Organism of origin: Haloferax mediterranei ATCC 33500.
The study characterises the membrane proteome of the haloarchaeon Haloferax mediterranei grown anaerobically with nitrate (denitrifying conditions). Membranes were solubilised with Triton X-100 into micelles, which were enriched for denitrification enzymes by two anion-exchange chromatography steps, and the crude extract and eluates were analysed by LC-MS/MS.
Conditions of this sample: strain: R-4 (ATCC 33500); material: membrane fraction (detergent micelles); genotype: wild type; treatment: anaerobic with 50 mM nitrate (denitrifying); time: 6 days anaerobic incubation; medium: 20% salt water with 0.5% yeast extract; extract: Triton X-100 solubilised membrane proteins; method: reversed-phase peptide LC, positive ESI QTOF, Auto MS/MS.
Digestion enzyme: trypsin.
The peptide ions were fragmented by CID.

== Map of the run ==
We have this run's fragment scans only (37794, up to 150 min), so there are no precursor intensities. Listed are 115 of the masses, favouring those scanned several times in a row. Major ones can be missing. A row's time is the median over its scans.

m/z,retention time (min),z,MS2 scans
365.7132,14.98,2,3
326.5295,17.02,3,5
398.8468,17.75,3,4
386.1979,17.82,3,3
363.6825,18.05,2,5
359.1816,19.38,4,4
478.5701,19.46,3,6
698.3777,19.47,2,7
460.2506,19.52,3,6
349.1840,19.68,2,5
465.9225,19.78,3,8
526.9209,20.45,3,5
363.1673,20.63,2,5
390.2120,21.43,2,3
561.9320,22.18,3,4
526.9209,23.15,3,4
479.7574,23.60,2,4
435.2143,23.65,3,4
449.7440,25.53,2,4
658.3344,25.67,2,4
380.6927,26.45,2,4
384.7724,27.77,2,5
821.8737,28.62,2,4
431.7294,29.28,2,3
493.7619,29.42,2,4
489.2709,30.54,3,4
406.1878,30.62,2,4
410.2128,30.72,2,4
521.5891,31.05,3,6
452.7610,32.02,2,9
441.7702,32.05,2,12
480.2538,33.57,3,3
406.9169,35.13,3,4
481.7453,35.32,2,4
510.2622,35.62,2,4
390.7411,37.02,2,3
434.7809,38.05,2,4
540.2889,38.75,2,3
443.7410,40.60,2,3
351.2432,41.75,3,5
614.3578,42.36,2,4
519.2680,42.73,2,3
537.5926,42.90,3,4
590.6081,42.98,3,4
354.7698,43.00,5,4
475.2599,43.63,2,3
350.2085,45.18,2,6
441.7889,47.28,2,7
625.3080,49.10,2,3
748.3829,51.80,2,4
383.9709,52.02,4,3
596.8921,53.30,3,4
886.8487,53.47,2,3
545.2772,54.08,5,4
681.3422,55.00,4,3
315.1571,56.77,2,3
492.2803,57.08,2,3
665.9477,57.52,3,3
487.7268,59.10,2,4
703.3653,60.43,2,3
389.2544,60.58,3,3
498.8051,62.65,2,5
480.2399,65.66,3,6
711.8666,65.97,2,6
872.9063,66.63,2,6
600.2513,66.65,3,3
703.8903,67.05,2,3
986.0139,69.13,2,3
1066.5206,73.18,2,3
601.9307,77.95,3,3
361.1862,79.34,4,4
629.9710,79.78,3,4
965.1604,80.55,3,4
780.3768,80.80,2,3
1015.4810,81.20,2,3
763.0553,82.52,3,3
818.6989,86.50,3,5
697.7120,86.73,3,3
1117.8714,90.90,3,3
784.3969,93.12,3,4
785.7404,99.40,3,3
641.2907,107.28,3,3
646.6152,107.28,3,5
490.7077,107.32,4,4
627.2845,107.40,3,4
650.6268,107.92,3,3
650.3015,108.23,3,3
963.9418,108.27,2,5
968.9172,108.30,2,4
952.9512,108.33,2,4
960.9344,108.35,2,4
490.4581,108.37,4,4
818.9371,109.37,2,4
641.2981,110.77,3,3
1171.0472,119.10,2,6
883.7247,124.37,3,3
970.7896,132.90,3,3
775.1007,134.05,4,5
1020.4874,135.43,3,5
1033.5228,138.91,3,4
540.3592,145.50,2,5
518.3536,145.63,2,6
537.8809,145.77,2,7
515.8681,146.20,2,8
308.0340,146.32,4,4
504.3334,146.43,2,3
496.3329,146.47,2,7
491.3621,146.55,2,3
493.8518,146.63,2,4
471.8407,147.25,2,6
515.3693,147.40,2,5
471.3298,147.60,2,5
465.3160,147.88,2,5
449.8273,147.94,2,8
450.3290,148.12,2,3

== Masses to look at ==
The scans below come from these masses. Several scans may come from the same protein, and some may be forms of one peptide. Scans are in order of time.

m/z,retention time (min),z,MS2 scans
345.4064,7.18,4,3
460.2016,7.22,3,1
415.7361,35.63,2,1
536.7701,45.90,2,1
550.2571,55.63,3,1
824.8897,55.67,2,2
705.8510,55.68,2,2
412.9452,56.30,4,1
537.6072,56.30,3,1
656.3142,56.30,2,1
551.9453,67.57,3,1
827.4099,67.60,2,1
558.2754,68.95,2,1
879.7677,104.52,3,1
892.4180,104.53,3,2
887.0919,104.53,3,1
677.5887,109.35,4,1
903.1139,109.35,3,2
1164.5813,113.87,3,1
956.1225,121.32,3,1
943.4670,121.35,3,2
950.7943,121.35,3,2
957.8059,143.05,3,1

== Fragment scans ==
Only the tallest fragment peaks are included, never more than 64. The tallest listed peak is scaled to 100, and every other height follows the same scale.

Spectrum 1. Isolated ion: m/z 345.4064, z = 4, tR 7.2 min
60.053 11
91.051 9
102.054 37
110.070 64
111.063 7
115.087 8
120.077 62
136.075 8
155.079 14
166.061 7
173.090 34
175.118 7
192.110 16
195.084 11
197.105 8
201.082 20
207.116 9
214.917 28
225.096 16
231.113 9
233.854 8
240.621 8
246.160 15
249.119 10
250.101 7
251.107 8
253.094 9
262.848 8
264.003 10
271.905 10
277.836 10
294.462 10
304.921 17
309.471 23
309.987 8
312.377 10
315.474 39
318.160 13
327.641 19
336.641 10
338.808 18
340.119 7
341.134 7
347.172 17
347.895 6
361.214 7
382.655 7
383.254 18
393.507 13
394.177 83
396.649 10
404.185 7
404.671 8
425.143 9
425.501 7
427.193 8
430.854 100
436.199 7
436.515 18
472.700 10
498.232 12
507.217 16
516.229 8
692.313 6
Suggested sequence: AEFSHDGHDHAR
ID confidence: 90%
Competing matches: none found
Protein: A-type ATP synthase subunit I (atpI, I3R1C6)
Fragment assignments:
| m/z | ion |
|---|---|
| 102.054 | Imm-E |
| 110.070 | Imm-H |
| 173.090 | a2 |
| 175.118 | y1 |
| 192.110 | y3++ |
| 240.621 | y4-H2O++ |
| 246.160 | y2 |
| 294.462 | b8+++ |
| 315.474 | y8+++ |
| 318.160 | y5++ |
| 327.641 | y11++++ |
| 393.507 | y10+++ |
| 404.185 | y7++ |
| 425.143 | int(DGHD) |
| 436.515 | y11+++ |
| 472.700 | y8++ |
| 498.232 | y4 |
| 507.217 | y9-H2O++ |
| 516.229 | y9++ |
| 692.313 | y6 |

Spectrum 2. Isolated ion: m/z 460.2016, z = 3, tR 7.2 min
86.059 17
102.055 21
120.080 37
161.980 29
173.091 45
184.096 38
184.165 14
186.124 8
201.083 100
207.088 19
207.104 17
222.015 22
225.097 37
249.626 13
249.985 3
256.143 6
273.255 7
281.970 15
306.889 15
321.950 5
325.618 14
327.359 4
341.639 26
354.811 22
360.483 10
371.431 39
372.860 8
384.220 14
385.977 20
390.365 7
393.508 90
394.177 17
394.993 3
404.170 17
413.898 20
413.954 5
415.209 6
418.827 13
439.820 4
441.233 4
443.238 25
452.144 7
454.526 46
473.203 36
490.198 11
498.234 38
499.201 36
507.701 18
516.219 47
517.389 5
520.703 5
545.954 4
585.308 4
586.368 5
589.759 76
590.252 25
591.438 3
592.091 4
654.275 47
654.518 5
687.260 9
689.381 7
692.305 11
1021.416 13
The same neutral mass as scan 1, in a different charge state and at about the same time. Recurring here: that scan's y4, y6, y9++ and y10+++.
Suggested sequence: AEFSHDGHDHAR
ID confidence: 90%
Competing matches: none found
Protein: A-type ATP synthase subunit I (atpI, I3R1C6)
Fragment assignments:
| m/z | ion |
|---|---|
| 102.055 | Imm-E |
| 120.080 | Imm-F |
| 173.091 | a2 |
| 201.083 | b2 |
| 249.626 | y4++ |
| 393.508 | y10+++ |
| 404.170 | y7++ |
| 454.526 | p-NH3+++ |
| 498.234 | y4 |
| 507.701 | y9-NH3++ |
| 516.219 | y9++ |
| 589.759 | y10++ |
| 654.275 | y11++ |
| 687.260 | b6 |
| 692.305 | y6 |

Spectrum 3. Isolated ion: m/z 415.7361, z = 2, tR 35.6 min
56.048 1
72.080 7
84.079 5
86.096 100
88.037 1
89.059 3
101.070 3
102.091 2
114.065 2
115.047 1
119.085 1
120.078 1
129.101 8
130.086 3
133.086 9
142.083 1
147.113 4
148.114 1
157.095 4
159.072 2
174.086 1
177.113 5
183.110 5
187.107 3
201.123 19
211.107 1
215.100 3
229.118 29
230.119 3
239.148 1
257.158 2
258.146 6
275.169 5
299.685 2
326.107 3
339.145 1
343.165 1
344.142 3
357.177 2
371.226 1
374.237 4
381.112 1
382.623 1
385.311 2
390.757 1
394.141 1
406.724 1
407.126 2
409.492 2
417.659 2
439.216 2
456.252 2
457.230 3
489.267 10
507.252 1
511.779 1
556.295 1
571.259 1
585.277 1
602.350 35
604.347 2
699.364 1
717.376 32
Suggested sequence: LDIDVQK
ID confidence: 99%
Competing matches: none found
Protein: A-type ATP synthase subunit I (atpI, I3R1C6)
Fragment assignments:
| m/z | ion |
|---|---|
| 72.080 | Imm-V |
| 84.079 | Imm-K-NH3 |
| 86.096 | Imm-L/I |
| 101.070 | Imm-Q |
| 129.101 | y1-H2O |
| 130.086 | y1-NH3 |
| 147.113 | y1 |
| 148.114 | y1 isotope |
| 187.107 | int(DV-CO) |
| 201.123 | a2 |
| 211.107 | b2-H2O |
| 215.100 | int(DV) |
| 229.118 | b2 |
| 230.119 | b2 isotope |
| 257.158 | y2-H2O |
| 258.146 | y2-NH3 |
| 275.169 | y2 |
| 344.142 | int(DID) |
| 374.237 | y3 |
| 406.724 | p-H2O++ |
| 439.216 | b4-H2O |
| 457.230 | b4 |
| 489.267 | y4 |
| 556.295 | b5 |
| 602.350 | y5 |
| 699.364 | y6-H2O |
| 717.376 | y6 |

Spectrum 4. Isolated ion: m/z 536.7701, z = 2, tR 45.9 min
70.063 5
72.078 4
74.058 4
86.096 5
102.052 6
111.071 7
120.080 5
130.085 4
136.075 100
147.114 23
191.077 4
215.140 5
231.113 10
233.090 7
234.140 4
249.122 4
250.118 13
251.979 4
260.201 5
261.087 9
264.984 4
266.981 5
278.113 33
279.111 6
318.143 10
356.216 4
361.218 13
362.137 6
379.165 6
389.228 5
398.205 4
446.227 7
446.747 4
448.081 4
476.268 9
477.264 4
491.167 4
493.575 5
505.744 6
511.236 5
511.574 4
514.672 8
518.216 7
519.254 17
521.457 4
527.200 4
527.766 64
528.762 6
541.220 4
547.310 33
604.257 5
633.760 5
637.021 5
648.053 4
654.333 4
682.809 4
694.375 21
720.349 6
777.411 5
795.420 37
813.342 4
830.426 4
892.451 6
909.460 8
Suggested sequence: YNTFASELK
ID confidence: 99%
Competing matches: none found
Protein: A-type ATP synthase subunit I (atpI, I3R1C6)
Fragment assignments:
| m/z | ion |
|---|---|
| 86.096 | Imm-L/I |
| 120.080 | Imm-F |
| 130.085 | y1-NH3 |
| 136.075 | Imm-Y |
| 147.114 | y1 |
| 231.113 | int(TF-H2O) |
| 249.122 | int(TF) |
| 250.118 | a2 |
| 260.201 | y2 |
| 261.087 | b2-NH3 |
| 278.113 | b2 |
| 362.137 | b3-NH3 |
| 379.165 | b3 |
| 446.227 | y8-H2O++ |
| 476.268 | y4 |
| 527.766 | p-H2O++ |
| 547.310 | y5 |
| 694.375 | y6 |
| 777.411 | y7-H2O |
| 795.420 | y7 |
| 813.342 | b7 |
| 892.451 | y8-NH3 |
| 909.460 | y8 |

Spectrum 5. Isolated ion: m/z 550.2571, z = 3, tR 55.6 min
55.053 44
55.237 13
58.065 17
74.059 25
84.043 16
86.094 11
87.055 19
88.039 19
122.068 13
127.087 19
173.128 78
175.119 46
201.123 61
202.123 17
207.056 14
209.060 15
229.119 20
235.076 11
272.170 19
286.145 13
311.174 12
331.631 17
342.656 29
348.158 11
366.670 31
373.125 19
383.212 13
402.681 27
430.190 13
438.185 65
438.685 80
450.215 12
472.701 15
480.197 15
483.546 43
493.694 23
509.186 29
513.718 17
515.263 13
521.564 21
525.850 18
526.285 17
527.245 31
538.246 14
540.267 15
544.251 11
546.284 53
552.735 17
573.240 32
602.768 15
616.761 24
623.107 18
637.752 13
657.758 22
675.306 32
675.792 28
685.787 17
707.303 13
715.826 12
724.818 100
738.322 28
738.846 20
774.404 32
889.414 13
Suggested sequence: SIVGEHVDVEELER + a calcium ion in place of two protons (+37.947 Da) (site open)
ID confidence: 30%
Competing matches: none found
Protein: A-type ATP synthase subunit I (atpI, I3R1C6), if the peptide is right
Fragment assignments:
| m/z | ion |
|---|---|
| 86.094 | Imm-L/I |
| 173.128 | a2 |
| 175.119 | y1 |
| 201.123 | b2 |
| 286.145 | y2-H2O |
| 438.185 | b8++ |
| 483.546 | y12+++ |
| 513.718 | y8++ |
| 544.251 | p-H2O+++ |
| 546.284 | y4 |
| 573.240 | y9-H2O++ |
| 616.761 | b11++ |
| 715.826 | y12-H2O++ |
| 724.818 | y12++ |
| 774.404 | y6 |

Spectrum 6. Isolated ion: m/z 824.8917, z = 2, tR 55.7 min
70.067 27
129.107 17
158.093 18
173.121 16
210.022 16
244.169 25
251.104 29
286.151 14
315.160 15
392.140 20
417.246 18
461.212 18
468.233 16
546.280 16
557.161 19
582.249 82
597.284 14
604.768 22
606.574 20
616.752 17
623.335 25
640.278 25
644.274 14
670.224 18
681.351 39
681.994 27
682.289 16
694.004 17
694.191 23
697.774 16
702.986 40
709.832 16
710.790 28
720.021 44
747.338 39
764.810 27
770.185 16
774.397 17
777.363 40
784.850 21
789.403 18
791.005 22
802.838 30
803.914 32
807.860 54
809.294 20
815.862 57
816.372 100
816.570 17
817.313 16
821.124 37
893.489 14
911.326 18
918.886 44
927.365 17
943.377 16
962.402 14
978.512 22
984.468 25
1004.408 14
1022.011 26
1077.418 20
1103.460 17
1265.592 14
Suggested sequence: unidentified

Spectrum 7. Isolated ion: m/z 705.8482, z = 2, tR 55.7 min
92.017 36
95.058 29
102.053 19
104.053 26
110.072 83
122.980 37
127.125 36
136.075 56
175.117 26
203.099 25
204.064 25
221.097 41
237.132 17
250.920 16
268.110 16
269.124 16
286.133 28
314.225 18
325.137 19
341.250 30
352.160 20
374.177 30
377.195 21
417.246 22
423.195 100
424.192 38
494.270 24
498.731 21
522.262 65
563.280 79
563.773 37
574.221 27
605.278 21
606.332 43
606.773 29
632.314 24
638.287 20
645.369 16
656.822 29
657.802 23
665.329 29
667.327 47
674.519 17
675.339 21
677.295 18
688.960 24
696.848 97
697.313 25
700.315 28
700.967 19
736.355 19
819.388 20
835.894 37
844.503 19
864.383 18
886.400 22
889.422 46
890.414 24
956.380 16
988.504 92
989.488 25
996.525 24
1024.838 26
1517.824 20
Suggested sequence: VGEHVDVEELER
ID confidence: 99%
Competing matches: none found
Protein: A-type ATP synthase subunit I (atpI, I3R1C6)
Fragment assignments:
| m/z | ion |
|---|---|
| 102.053 | Imm-E |
| 110.072 | Imm-H |
| 175.117 | y1 |
| 352.160 | int(HVD) |
| 417.246 | y3 |
| 423.195 | b4 |
| 494.270 | a5 |
| 522.262 | b5 |
| 563.280 | y9++ |
| 675.339 | y5 |
| 696.848 | p-H2O++ |
| 736.355 | b7 |
| 889.422 | y7 |
| 988.504 | y8 |

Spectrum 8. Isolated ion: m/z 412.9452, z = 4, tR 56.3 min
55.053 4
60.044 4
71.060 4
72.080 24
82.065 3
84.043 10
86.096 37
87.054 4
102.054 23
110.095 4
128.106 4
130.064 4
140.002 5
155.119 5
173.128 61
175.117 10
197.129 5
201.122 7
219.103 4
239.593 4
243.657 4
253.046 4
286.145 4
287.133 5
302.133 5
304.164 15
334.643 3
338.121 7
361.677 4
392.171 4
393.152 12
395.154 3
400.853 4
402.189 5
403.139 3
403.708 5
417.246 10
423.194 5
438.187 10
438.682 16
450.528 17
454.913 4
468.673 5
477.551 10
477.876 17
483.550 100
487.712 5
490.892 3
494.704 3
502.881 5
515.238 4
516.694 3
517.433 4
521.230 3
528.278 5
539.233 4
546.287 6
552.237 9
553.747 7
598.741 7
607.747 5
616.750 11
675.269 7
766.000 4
Suggested sequence: SIVGEHVDVEELER, carrying a calcium ion in place of two protons (+37.947 Da) at an undetermined site
ID confidence: 90%
Competing matches: none found
Protein: A-type ATP synthase subunit I (atpI, I3R1C6)
Fragment assignments:
| m/z | ion |
|---|---|
| 60.044 | a1 |
| 72.080 | Imm-V |
| 84.043 | Imm-E-H2O |
| 86.096 | Imm-L/I |
| 102.054 | Imm-E |
| 173.128 | a2 |
| 175.117 | y1 |
| 201.122 | b2 |
| 287.133 | y2-NH3 |
| 304.164 | y2 |
| 417.246 | y3 |
| 438.187 | b8++ |
| 450.528 | y11+++ |
| 483.550 | y12+++ |
| 487.712 | b9++ |
| 528.278 | y4-H2O |
| 546.287 | y4 |
| 552.237 | b10++ |
| 607.747 | b11-H2O++ |
| 616.750 | b11++ |

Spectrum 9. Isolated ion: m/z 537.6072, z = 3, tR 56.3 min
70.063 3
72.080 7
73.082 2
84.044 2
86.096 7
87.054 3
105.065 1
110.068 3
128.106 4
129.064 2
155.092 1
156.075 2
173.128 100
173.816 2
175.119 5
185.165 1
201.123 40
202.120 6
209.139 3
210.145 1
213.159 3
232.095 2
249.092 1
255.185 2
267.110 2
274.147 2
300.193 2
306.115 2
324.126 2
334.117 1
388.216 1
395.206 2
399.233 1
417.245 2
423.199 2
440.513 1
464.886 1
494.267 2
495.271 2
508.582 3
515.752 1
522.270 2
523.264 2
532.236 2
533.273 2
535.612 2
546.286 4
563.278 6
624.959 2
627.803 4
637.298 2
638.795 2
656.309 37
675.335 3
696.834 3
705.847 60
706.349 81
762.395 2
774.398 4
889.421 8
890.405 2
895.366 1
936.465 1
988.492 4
Compared with scan 8, this peptide measures about 37.95 Da lighter. Shared peaks include that scan's b2, y1, y3 and y4. Moved by the same mass, divided by the ion's charge: that scan's b10++ to 533.273.
Suggested sequence: SIVGEHVDVEELER
ID confidence: 99%
Competing matches: none found
Protein: A-type ATP synthase subunit I (atpI, I3R1C6)
Fragment assignments:
| m/z | ion |
|---|---|
| 72.080 | Imm-V |
| 84.044 | Imm-E-H2O |
| 86.096 | Imm-L/I |
| 110.068 | Imm-H |
| 173.128 | a2 |
| 175.119 | y1 |
| 185.165 | int(IV-CO) |
| 201.123 | b2 |
| 213.159 | int(IV) |
| 267.110 | int(EH) |
| 300.193 | b3 |
| 399.233 | y3-H2O |
| 417.245 | y3 |
| 423.199 | int(VGEH) |
| 533.273 | b10++ |
| 546.286 | y4 |
| 563.278 | y9++ |
| 627.803 | y10++ |
| 656.309 | y11++ |
| 675.335 | y5 |
| 696.834 | y12-H2O++ |
| 705.847 | y12++ |
| 706.349 | y12++ isotope |
| 762.395 | y13++ |
| 774.398 | y6 |
| 889.421 | y7 |
| 936.465 | b9 |
| 988.492 | y8 |

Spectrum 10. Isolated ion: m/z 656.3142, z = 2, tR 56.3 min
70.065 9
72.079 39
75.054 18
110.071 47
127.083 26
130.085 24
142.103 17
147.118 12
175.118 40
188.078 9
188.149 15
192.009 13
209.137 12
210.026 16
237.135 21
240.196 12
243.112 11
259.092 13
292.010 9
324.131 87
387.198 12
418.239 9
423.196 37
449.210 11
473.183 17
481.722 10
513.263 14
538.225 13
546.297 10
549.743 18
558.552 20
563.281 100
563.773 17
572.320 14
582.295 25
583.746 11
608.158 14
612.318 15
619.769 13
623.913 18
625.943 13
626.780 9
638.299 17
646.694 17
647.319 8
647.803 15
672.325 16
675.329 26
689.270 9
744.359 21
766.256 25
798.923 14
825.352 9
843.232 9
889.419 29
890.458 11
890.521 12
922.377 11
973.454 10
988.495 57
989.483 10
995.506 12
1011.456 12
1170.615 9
Compared with scan 7, this peptide measures about 99.07 Da lighter. The peaks in common include scan 7's y1, y5, y7, y8 and y9++. Shifted by that mass: that scan's b4 to 324.131 (b3 here), b5 to 423.196 (b4 here).
Suggested sequence: GEHVDVEELER
ID confidence: 99%
Competing matches: none found
Protein: A-type ATP synthase subunit I (atpI, I3R1C6)
Fragment assignments:
| m/z | ion |
|---|---|
| 72.079 | Imm-V |
| 110.071 | Imm-H |
| 175.118 | y1 |
| 209.137 | int(HV-CO) |
| 237.135 | int(HV) |
| 259.092 | int(EE) |
| 324.131 | b3 |
| 423.196 | b4 |
| 538.225 | b5 |
| 546.297 | y4 |
| 563.281 | y9++ |
| 647.319 | p-H2O++ |
| 647.803 | p-NH3++ |
| 675.329 | y5 |
| 889.419 | y7 |
| 988.495 | y8 |

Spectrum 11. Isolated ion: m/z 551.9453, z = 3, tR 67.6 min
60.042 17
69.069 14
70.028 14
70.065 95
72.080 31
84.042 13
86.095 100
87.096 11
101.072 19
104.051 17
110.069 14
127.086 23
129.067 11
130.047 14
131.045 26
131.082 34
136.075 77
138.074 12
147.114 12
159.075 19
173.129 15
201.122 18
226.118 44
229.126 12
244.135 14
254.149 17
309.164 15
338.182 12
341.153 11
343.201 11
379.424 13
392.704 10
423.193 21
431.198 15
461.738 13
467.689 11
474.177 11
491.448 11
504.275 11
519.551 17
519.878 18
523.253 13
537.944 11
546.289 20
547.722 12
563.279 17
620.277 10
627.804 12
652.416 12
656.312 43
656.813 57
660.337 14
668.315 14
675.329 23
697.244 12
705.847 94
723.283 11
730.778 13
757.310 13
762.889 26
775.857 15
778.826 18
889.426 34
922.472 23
Relative to scan 9, the neutral mass is about 43.01 Da heavier. Shared peaks include scan 9's y4, y5, y7, y9++, y10++, y11++ and y12++. Shifted by that mass: scan 9's b3 to 343.201.
Suggested sequence: (carb)-SIVGEHVDVEELER
ID confidence: 90%
Competing matches: none found
Protein: A-type ATP synthase subunit I (atpI, I3R1C6)
Fragment assignments:
| m/z | ion |
|---|---|
| 72.080 | Imm-V |
| 86.095 | Imm-L/I |
| 131.045 | b1 |
| 226.118 | b2-H2O |
| 343.201 | b3 |
| 546.289 | y4 |
| 563.279 | y9++ |
| 627.804 | y10++ |
| 656.312 | y11++ |
| 656.813 | y11++ isotope |
| 675.329 | y5 |
| 705.847 | y12++ |
| 889.426 | y7 |

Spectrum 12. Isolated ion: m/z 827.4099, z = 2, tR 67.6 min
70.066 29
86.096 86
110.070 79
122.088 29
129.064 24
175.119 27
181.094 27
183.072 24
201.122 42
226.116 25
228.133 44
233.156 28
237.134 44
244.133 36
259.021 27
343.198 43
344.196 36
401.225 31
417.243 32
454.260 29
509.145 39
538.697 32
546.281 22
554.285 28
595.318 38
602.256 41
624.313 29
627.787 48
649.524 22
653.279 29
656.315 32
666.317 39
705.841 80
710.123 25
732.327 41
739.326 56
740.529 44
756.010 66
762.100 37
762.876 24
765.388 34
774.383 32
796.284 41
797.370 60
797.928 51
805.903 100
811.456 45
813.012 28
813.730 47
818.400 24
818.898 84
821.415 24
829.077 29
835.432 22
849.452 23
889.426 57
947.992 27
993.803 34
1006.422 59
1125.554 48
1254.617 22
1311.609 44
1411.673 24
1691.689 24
Same neutral mass as scan 11, at another charge and at about the same time. Recurring here: that scan's b3, y4, y7, y11++ and y12++.
Suggested sequence: (carb)-SIVGEHVDVEELER
ID confidence: 80%
Competing matches: none found
Protein: A-type ATP synthase subunit I (atpI, I3R1C6), if the peptide is right
Fragment assignments:
| m/z | ion |
|---|---|
| 86.096 | Imm-L/I |
| 110.070 | Imm-H |
| 175.119 | y1 |
| 226.116 | b2-H2O |
| 244.133 | b2 |
| 343.198 | b3 |
| 417.243 | y3 |
| 546.281 | y4 |
| 554.285 | y9-H2O++ |
| 656.315 | y11++ |
| 666.317 | b6 |
| 705.841 | y12++ |
| 765.388 | b7 |
| 818.400 | p-H2O++ |
| 818.898 | p-NH3++ |
| 889.426 | y7 |
| 1125.554 | y9 |
| 1254.617 | y10 |
| 1311.609 | y11 |

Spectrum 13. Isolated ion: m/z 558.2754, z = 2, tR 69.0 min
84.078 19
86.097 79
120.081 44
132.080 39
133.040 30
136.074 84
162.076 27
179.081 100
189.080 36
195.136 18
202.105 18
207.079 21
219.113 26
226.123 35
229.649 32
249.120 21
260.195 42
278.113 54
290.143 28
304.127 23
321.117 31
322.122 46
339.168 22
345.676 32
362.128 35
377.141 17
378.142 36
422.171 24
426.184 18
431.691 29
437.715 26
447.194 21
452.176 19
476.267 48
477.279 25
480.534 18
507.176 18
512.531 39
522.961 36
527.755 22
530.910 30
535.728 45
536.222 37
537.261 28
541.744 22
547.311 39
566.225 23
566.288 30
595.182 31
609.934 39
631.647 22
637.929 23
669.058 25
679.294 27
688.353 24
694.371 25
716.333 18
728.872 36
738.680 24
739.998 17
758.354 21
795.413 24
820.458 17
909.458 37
Relative to scan 4, the neutral mass is about 43.01 Da heavier. Recurring here: scan 4's y2, y4, y5, y6, y7 and y8. Shifted by that mass: scan 4's b2 to 321.117, b3 to 422.171.
Suggested sequence: (carb)-YNTFASELK
ID confidence: 85%
Competing matches: none found
Protein: A-type ATP synthase subunit I (atpI, I3R1C6)
Fragment assignments:
| m/z | ion |
|---|---|
| 86.097 | Imm-L/I |
| 120.081 | Imm-F |
| 136.074 | Imm-Y |
| 179.081 | a1 |
| 207.079 | b1 |
| 260.195 | y2 |
| 321.117 | b2 |
| 422.171 | b3 |
| 476.267 | y4 |
| 547.311 | y5 |
| 694.371 | y6 |
| 795.413 | y7 |
| 909.458 | y8 |

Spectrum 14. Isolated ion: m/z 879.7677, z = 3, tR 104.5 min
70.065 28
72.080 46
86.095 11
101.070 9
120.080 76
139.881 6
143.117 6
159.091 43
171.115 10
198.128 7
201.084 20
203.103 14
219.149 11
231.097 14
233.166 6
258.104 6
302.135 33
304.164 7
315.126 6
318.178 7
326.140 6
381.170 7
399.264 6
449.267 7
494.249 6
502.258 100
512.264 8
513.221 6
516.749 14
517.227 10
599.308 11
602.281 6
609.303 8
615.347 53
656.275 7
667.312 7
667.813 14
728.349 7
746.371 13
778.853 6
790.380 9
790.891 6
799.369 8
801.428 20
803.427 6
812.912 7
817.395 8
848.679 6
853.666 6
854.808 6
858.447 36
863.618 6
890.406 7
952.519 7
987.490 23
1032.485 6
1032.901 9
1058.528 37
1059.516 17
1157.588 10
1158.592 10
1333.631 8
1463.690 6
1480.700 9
Suggested sequence: TEAPLSFATTENAFVAEGWIPTER
ID confidence: 99%
Competing matches: none found
Protein: A-type ATP synthase subunit I (atpI, I3R1C6)
Fragment assignments:
| m/z | ion |
|---|---|
| 70.065 | Imm-P |
| 72.080 | Imm-V |
| 86.095 | Imm-L/I |
| 120.080 | Imm-F |
| 159.091 | Imm-W |
| 203.103 | a2 |
| 231.097 | b2 |
| 302.135 | b3 |
| 304.164 | y2 |
| 494.249 | y8++ |
| 502.258 | y4 |
| 599.308 | b6 |
| 615.347 | y5 |
| 746.371 | b7 |
| 801.428 | y6 |
| 858.447 | y7 |
| 987.490 | y8 |
| 1058.528 | y9 |
| 1157.588 | y10 |
| 1158.592 | y10 isotope |
| 1333.631 | b13 |
| 1463.690 | b14-NH3 |
| 1480.700 | b14 |

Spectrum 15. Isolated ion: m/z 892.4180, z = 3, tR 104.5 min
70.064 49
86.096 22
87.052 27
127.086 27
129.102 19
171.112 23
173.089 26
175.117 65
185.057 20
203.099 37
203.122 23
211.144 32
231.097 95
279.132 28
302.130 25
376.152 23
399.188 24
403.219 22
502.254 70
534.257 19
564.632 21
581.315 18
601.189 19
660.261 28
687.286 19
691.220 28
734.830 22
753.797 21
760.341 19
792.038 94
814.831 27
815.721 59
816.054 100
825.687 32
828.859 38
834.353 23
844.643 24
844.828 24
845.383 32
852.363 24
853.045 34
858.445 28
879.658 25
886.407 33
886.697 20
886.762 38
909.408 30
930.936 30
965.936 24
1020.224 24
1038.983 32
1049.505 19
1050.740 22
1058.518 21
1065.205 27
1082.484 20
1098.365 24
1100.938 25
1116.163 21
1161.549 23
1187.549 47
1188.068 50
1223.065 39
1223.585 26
Suggested sequence: TEAPLSFATTENAFVAEGWIPTER with a calcium ion in place of two protons (+37.947 Da); the site is not settled
ID confidence: 40%
Competing matches: none found
Protein: A-type ATP synthase subunit I (atpI, I3R1C6), if the peptide is right
Fragment assignments:
| m/z | ion |
|---|---|
| 70.064 | Imm-P |
| 86.096 | Imm-L/I |
| 175.117 | y1 |
| 203.099 | a2 |
| 231.097 | b2 |
| 302.130 | b3 |
| 399.188 | b4 |
| 502.254 | y4 |
| 792.038 | y21+++ |
| 828.859 | y14++ |
| 858.445 | y7 |
| 886.407 | p-H2O+++ |
| 1038.983 | y18++ |
| 1058.518 | y9 |
| 1082.484 | y19++ |
| 1187.549 | y21++ |
| 1223.065 | y22++ |

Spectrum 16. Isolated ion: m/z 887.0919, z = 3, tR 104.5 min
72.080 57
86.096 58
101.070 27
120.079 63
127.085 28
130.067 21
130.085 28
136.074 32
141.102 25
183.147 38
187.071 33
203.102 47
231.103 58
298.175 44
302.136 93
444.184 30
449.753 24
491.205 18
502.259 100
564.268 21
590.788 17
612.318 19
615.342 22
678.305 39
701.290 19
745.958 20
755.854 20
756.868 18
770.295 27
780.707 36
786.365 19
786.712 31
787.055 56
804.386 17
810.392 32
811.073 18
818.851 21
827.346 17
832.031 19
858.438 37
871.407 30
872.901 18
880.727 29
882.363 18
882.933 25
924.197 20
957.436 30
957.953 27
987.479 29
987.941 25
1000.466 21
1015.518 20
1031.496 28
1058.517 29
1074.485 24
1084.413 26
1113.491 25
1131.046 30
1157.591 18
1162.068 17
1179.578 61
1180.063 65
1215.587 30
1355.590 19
Compared with scan 14, this peptide measures about 21.97 Da heavier. Shared peaks include that scan's b3, y4, y5, y7, y8, y9 and y10. Moved by the same mass: scan 14's b13 to 1355.590.
Suggested sequence: TEAPLSFATTENAFVAEGWIPTER plus a sodium ion in place of a proton (+21.982 Da), site not determined
ID confidence: 90%
Competing matches: none found
Protein: A-type ATP synthase subunit I (atpI, I3R1C6)
Fragment assignments:
| m/z | ion |
|---|---|
| 72.080 | Imm-V |
| 86.096 | Imm-L/I |
| 120.079 | Imm-F |
| 203.102 | a2 |
| 298.175 | int(PLS) |
| 302.136 | b3 |
| 444.184 | int(AEGW) |
| 502.259 | y4 |
| 615.342 | y5 |
| 786.712 | y21+++ |
| 810.392 | y22+++ |
| 858.438 | y7 |
| 871.407 | y15++ |
| 957.436 | y17++ |
| 987.479 | y8 |
| 1058.517 | y9 |
| 1074.485 | y19++ |
| 1131.046 | y20++ |
| 1157.591 | y10 |
| 1179.578 | y21++ |
| 1355.590 | b13 |

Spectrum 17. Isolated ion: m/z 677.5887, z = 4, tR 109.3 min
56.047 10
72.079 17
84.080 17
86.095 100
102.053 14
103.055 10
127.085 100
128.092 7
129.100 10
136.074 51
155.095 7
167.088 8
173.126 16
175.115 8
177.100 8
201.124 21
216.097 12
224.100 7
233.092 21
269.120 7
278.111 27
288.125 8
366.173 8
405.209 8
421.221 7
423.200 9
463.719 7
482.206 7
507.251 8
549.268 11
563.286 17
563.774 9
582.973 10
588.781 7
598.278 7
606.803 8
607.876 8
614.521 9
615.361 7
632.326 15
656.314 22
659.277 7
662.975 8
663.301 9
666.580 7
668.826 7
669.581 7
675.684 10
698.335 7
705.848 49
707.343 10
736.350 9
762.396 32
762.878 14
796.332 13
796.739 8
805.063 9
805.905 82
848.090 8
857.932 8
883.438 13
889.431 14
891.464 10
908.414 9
Suggested sequence: YNTFASELK(carb)SIVGEHVDVEELER
ID confidence: 40%
Competing matches: none found
Protein: A-type ATP synthase subunit I (atpI, I3R1C6), if the peptide is right
Fragment assignments:
| m/z | ion |
|---|---|
| 72.079 | Imm-V |
| 86.095 | Imm-L/I |
| 136.074 | Imm-Y |
| 201.124 | int(SI) |
| 216.097 | int(NT) |
| 278.111 | b2 |
| 423.200 | int(VGEH) |
| 549.268 | b9++ |
| 563.286 | y9++ |
| 632.326 | y16+++ |
| 656.314 | y11++ |
| 705.848 | y12++ |
| 762.396 | y13++ |
| 805.905 | y14++ |
| 889.431 | y7 |
| 891.464 | y15++ |
| 908.414 | b8-H2O |

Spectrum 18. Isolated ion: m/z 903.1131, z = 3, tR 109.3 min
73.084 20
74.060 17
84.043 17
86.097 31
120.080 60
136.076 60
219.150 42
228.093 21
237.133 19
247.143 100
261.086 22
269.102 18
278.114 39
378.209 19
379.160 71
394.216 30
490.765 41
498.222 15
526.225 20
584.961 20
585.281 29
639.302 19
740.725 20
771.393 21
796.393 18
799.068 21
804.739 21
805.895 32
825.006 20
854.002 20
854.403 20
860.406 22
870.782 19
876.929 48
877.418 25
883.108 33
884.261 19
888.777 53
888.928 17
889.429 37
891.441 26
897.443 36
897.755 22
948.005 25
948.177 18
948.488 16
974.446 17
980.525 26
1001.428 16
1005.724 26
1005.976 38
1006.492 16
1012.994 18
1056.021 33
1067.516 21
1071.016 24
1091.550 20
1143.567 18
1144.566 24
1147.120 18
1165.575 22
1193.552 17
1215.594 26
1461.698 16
Suggested sequence: YNTFASELK(carb)SIVGEHVDVEELER
ID confidence: 35%
Competing matches: none found
Protein: A-type ATP synthase subunit I (atpI, I3R1C6), if the peptide is right
Fragment assignments:
| m/z | ion |
|---|---|
| 74.060 | Imm-T |
| 84.043 | Imm-E-H2O |
| 86.097 | Imm-L/I |
| 120.080 | Imm-F |
| 136.076 | Imm-Y |
| 261.086 | b2-NH3 |
| 278.114 | b2 |
| 379.160 | b3 |
| 526.225 | b4 |
| 805.895 | y14++ |
| 860.406 | b15++ |
| 889.429 | y7 |
| 891.441 | y15++ |
| 897.443 | p-NH3+++ |
| 948.005 | y16++ |
| 1056.021 | y18++ |
| 1091.550 | y19++ |
| 1193.552 | b21-H2O++ |
| 1215.594 | y21++ |

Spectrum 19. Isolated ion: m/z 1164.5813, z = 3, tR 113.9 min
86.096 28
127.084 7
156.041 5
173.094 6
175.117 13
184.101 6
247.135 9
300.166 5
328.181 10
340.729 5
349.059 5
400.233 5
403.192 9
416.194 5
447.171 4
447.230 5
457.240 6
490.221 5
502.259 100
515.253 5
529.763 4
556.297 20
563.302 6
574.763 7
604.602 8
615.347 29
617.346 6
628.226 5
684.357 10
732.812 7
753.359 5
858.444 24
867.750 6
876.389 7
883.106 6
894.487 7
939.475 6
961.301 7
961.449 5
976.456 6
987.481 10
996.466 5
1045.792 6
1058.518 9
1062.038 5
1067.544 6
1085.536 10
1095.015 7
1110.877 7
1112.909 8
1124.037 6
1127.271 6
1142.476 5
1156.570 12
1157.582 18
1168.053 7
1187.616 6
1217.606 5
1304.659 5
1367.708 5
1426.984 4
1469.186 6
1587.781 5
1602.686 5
Suggested sequence: LDIDVQK(carb)TEAPLSFATTENAFVAEGWIPTER
ID confidence: 40%
Competing matches: none found
Protein: A-type ATP synthase subunit I (atpI, I3R1C6), if the peptide is right
Fragment assignments:
| m/z | ion |
|---|---|
| 86.096 | Imm-L/I |
| 175.117 | y1 |
| 300.166 | int(QK(carb)) |
| 502.259 | y4 |
| 529.763 | y9++ |
| 556.297 | b5 |
| 615.347 | y5 |
| 684.357 | b6 |
| 858.444 | y7 |
| 939.475 | b8-NH3 |
| 987.481 | y8 |
| 1058.518 | y9 |
| 1067.544 | b9-H2O |
| 1085.536 | b9 |
| 1156.570 | b10 |
| 1157.582 | y10 |
| 1168.053 | b21++ |
| 1217.606 | b22++ |
| 1304.659 | y11 |

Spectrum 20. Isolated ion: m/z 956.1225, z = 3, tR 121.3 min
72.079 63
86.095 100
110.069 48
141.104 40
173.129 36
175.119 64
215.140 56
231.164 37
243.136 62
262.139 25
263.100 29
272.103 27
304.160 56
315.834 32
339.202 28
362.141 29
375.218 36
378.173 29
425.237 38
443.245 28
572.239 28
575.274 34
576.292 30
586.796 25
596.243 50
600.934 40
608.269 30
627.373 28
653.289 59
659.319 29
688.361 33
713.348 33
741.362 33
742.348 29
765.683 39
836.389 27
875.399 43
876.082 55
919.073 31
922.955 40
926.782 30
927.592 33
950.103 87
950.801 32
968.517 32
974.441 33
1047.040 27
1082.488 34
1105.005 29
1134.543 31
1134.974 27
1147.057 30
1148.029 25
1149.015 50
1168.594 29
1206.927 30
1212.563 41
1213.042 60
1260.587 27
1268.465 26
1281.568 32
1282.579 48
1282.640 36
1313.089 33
Suggested sequence: LETVESELHDIAVEEGEFLLAAEER with a calcium ion in place of two protons (+37.947 Da); the site is not settled
ID confidence: 40%
Competing matches: none found
Protein: A-type ATP synthase subunit I (atpI, I3R1C6), if the peptide is right
Fragment assignments:
| m/z | ion |
|---|---|
| 72.079 | Imm-V |
| 86.095 | Imm-L/I |
| 110.069 | Imm-H |
| 175.119 | y1 |
| 215.140 | a2 |
| 243.136 | b2 |
| 304.160 | y2 |
| 425.237 | b4-H2O |
| 443.245 | b4 |
| 575.274 | y5 |
| 596.243 | b10++ |
| 659.319 | b6 |
| 688.361 | y6 |
| 875.399 | y23+++ |
| 950.103 | p-H2O+++ |
| 974.441 | y17-H2O++ |
| 1148.029 | y20++ |
| 1212.563 | y21++ |

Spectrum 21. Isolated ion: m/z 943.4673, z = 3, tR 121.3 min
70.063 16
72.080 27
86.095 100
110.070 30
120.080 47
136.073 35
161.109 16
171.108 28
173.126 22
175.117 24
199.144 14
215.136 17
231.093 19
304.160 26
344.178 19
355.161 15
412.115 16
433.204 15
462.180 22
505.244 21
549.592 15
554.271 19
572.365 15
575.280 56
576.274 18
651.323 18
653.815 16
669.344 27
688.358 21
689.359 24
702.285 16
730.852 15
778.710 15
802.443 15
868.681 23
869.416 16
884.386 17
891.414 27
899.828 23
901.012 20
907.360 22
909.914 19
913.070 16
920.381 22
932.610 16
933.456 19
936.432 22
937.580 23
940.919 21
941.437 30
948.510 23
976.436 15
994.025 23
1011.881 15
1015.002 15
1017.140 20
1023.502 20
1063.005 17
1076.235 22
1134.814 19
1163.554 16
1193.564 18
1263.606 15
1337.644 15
Suggested sequence: LETVESELHDIAVEEGEFLLAAEER
ID confidence: 90%
Competing matches: none found
Protein: A-type ATP synthase subunit I (atpI, I3R1C6)
Fragment assignments:
| m/z | ion |
|---|---|
| 72.080 | Imm-V |
| 86.095 | Imm-L/I |
| 110.070 | Imm-H |
| 120.080 | Imm-F |
| 175.117 | y1 |
| 215.136 | a2 |
| 304.160 | y2 |
| 344.178 | b3 |
| 433.204 | y3 |
| 554.271 | b5-H2O |
| 575.280 | y5 |
| 669.344 | b12++ |
| 688.358 | y6 |
| 940.919 | b17++ |
| 948.510 | y8 |
| 1193.564 | y21++ |
| 1263.606 | y11 |
| 1337.644 | b12 |

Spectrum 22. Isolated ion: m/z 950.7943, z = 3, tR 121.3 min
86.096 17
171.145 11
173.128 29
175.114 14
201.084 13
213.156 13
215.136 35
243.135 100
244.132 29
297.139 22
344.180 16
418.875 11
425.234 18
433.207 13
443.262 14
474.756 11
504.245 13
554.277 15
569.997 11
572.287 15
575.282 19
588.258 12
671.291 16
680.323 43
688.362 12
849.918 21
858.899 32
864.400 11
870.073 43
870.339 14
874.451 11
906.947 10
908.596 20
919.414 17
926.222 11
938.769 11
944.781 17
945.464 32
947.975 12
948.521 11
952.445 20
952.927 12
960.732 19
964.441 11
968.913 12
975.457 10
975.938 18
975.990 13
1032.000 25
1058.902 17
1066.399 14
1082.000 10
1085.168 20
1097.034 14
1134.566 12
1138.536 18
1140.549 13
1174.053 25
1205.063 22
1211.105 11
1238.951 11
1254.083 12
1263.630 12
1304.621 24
Relative to scan 21, the neutral mass is about 21.98 Da heavier. Recurring here: scan 21's b3, y3, y5, y6, y8 and y11. Moved by the same mass, divided by the ion's charge: that scan's b12++ to 680.323.
Suggested sequence: LETVESELHDIAVEEGEFLLAAEER with a sodium ion in place of a proton (+21.982 Da) (unlocalised)
ID confidence: 90%
Competing matches: none found
Protein: A-type ATP synthase subunit I (atpI, I3R1C6)
Fragment assignments:
| m/z | ion |
|---|---|
| 86.096 | Imm-L/I |
| 215.136 | a2 |
| 243.135 | b2 |
| 344.180 | b3 |
| 425.234 | b4-H2O |
| 433.207 | y3 |
| 474.756 | y8++ |
| 504.245 | y4 |
| 554.277 | b5-H2O |
| 572.287 | b5 |
| 575.282 | y5 |
| 588.258 | b10++ |
| 680.323 | b12++ |
| 688.362 | y6 |
| 858.899 | b15++ |
| 906.947 | y16++ |
| 944.781 | p-H2O+++ |
| 948.521 | y8 |
| 975.457 | y17++ |
| 1032.000 | y18++ |
| 1082.000 | b19++ |
| 1134.566 | y10 |
| 1138.536 | b20++ |
| 1174.053 | b21++ |
| 1254.083 | y22++ |
| 1263.630 | y11 |
| 1304.621 | y23++ |

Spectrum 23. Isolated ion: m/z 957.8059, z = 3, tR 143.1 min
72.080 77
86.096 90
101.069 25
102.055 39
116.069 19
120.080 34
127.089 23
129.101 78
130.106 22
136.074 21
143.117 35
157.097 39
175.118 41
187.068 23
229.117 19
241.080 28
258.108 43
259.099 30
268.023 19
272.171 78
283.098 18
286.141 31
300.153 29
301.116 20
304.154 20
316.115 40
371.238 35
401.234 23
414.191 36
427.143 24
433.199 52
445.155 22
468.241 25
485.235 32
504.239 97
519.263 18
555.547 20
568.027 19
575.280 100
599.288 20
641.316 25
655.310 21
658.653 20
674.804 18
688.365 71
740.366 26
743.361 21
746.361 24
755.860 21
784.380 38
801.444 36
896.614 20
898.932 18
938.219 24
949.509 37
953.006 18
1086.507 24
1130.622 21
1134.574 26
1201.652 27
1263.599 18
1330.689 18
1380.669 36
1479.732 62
Relative to scan 21, this peptide measures about 43.02 Da heavier. Shared peaks include that scan's y1, y3, y5, y6 and y11. Moved by the same mass: that scan's b12 to 1380.669.
Suggested sequence: (carb)-LETVESELHDIAVEEGEFLLAAEER
ID confidence: 85%
Competing matches: none found
Protein: A-type ATP synthase subunit I (atpI, I3R1C6)
Fragment assignments:
| m/z | ion |
|---|---|
| 72.080 | Imm-V |
| 86.096 | Imm-L/I |
| 102.055 | Imm-E |
| 120.080 | Imm-F |
| 129.101 | a1 |
| 130.106 | a1 isotope |
| 157.097 | b1 |
| 175.118 | y1 |
| 229.117 | int(VE) |
| 286.141 | b2 |
| 300.153 | int(DIA) |
| 316.115 | int(EEG) |
| 401.234 | y7++ |
| 433.199 | y3 |
| 445.155 | int(EEGE) |
| 468.241 | b4-H2O |
| 504.239 | y4 |
| 575.280 | y5 |
| 655.310 | b11++ |
| 688.365 | y6 |
| 740.366 | b13++ |
| 746.361 | y13++ |
| 801.444 | y7 |
| 1134.574 | y10 |
| 1263.599 | y11 |
| 1380.669 | b12 |
| 1479.732 | b13 |

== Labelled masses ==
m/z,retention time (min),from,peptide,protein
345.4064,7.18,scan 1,AEFSHDGHDHAR,atpI
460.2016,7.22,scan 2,AEFSHDGHDHAR,atpI
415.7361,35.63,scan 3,LDIDVQK,atpI
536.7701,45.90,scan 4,YNTFASELK,atpI
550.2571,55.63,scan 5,SIVGEHVDVEELER + a calcium ion in place of two protons (+37.947 Da) (site open) (only a guess),"atpI, if the peptide is right"
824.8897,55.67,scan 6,not assigned,-
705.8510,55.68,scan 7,VGEHVDVEELER,atpI
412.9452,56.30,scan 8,SIVGEHVDVEELER with a calcium ion in place of two protons (+37.947 Da) (unlocalised),atpI
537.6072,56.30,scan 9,SIVGEHVDVEELER,atpI
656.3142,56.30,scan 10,GEHVDVEELER,atpI
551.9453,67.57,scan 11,(carb)-SIVGEHVDVEELER,atpI
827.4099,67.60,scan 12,(carb)-SIVGEHVDVEELER (uncertain),"atpI, if the peptide is right"
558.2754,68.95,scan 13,(carb)-YNTFASELK,atpI
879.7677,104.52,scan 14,TEAPLSFATTENAFVAEGWIPTER,atpI
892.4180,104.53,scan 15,TEAPLSFATTENAFVAEGWIPTER with a calcium ion in place of two protons (+37.947 Da) (unlocalised) (only a guess),"atpI, if the peptide is right"
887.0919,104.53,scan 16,TEAPLSFATTENAFVAEGWIPTER with a sodium ion in place of a proton (+21.982 Da) (unlocalised),atpI
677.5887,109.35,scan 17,YNTFASELK(carb)SIVGEHVDVEELER (only a guess),"atpI, if the peptide is right"
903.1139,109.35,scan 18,YNTFASELK(carb)SIVGEHVDVEELER (only a guess),"atpI, if the peptide is right"
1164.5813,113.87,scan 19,LDIDVQK(carb)TEAPLSFATTENAFVAEGWIPTER (only a guess),"atpI, if the peptide is right"
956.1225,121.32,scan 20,"LETVESELHDIAVEEGEFLLAAEER and a calcium ion in place of two protons (+37.947 Da), position not fixed by the fragments (only a guess)","atpI, if the peptide is right"
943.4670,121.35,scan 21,LETVESELHDIAVEEGEFLLAAEER,atpI
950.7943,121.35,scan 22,LETVESELHDIAVEEGEFLLAAEER + a sodium ion in place of a proton (+21.982 Da) (site open),atpI
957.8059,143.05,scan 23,(carb)-LETVESELHDIAVEEGEFLLAAEER,atpI

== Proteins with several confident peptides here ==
- Scans 1, 2, 3, 4, 7, 8, 9, 10, 11, 13, 14, 16, 21, 22 and 23: 8 peptides of A-type ATP synthase subunit I (atpI, I3R1C6). These scans cover residues 233-323 of its 729 residues. Scans 5, 12, 15, 17, 18, 19 and 20 may belong here too.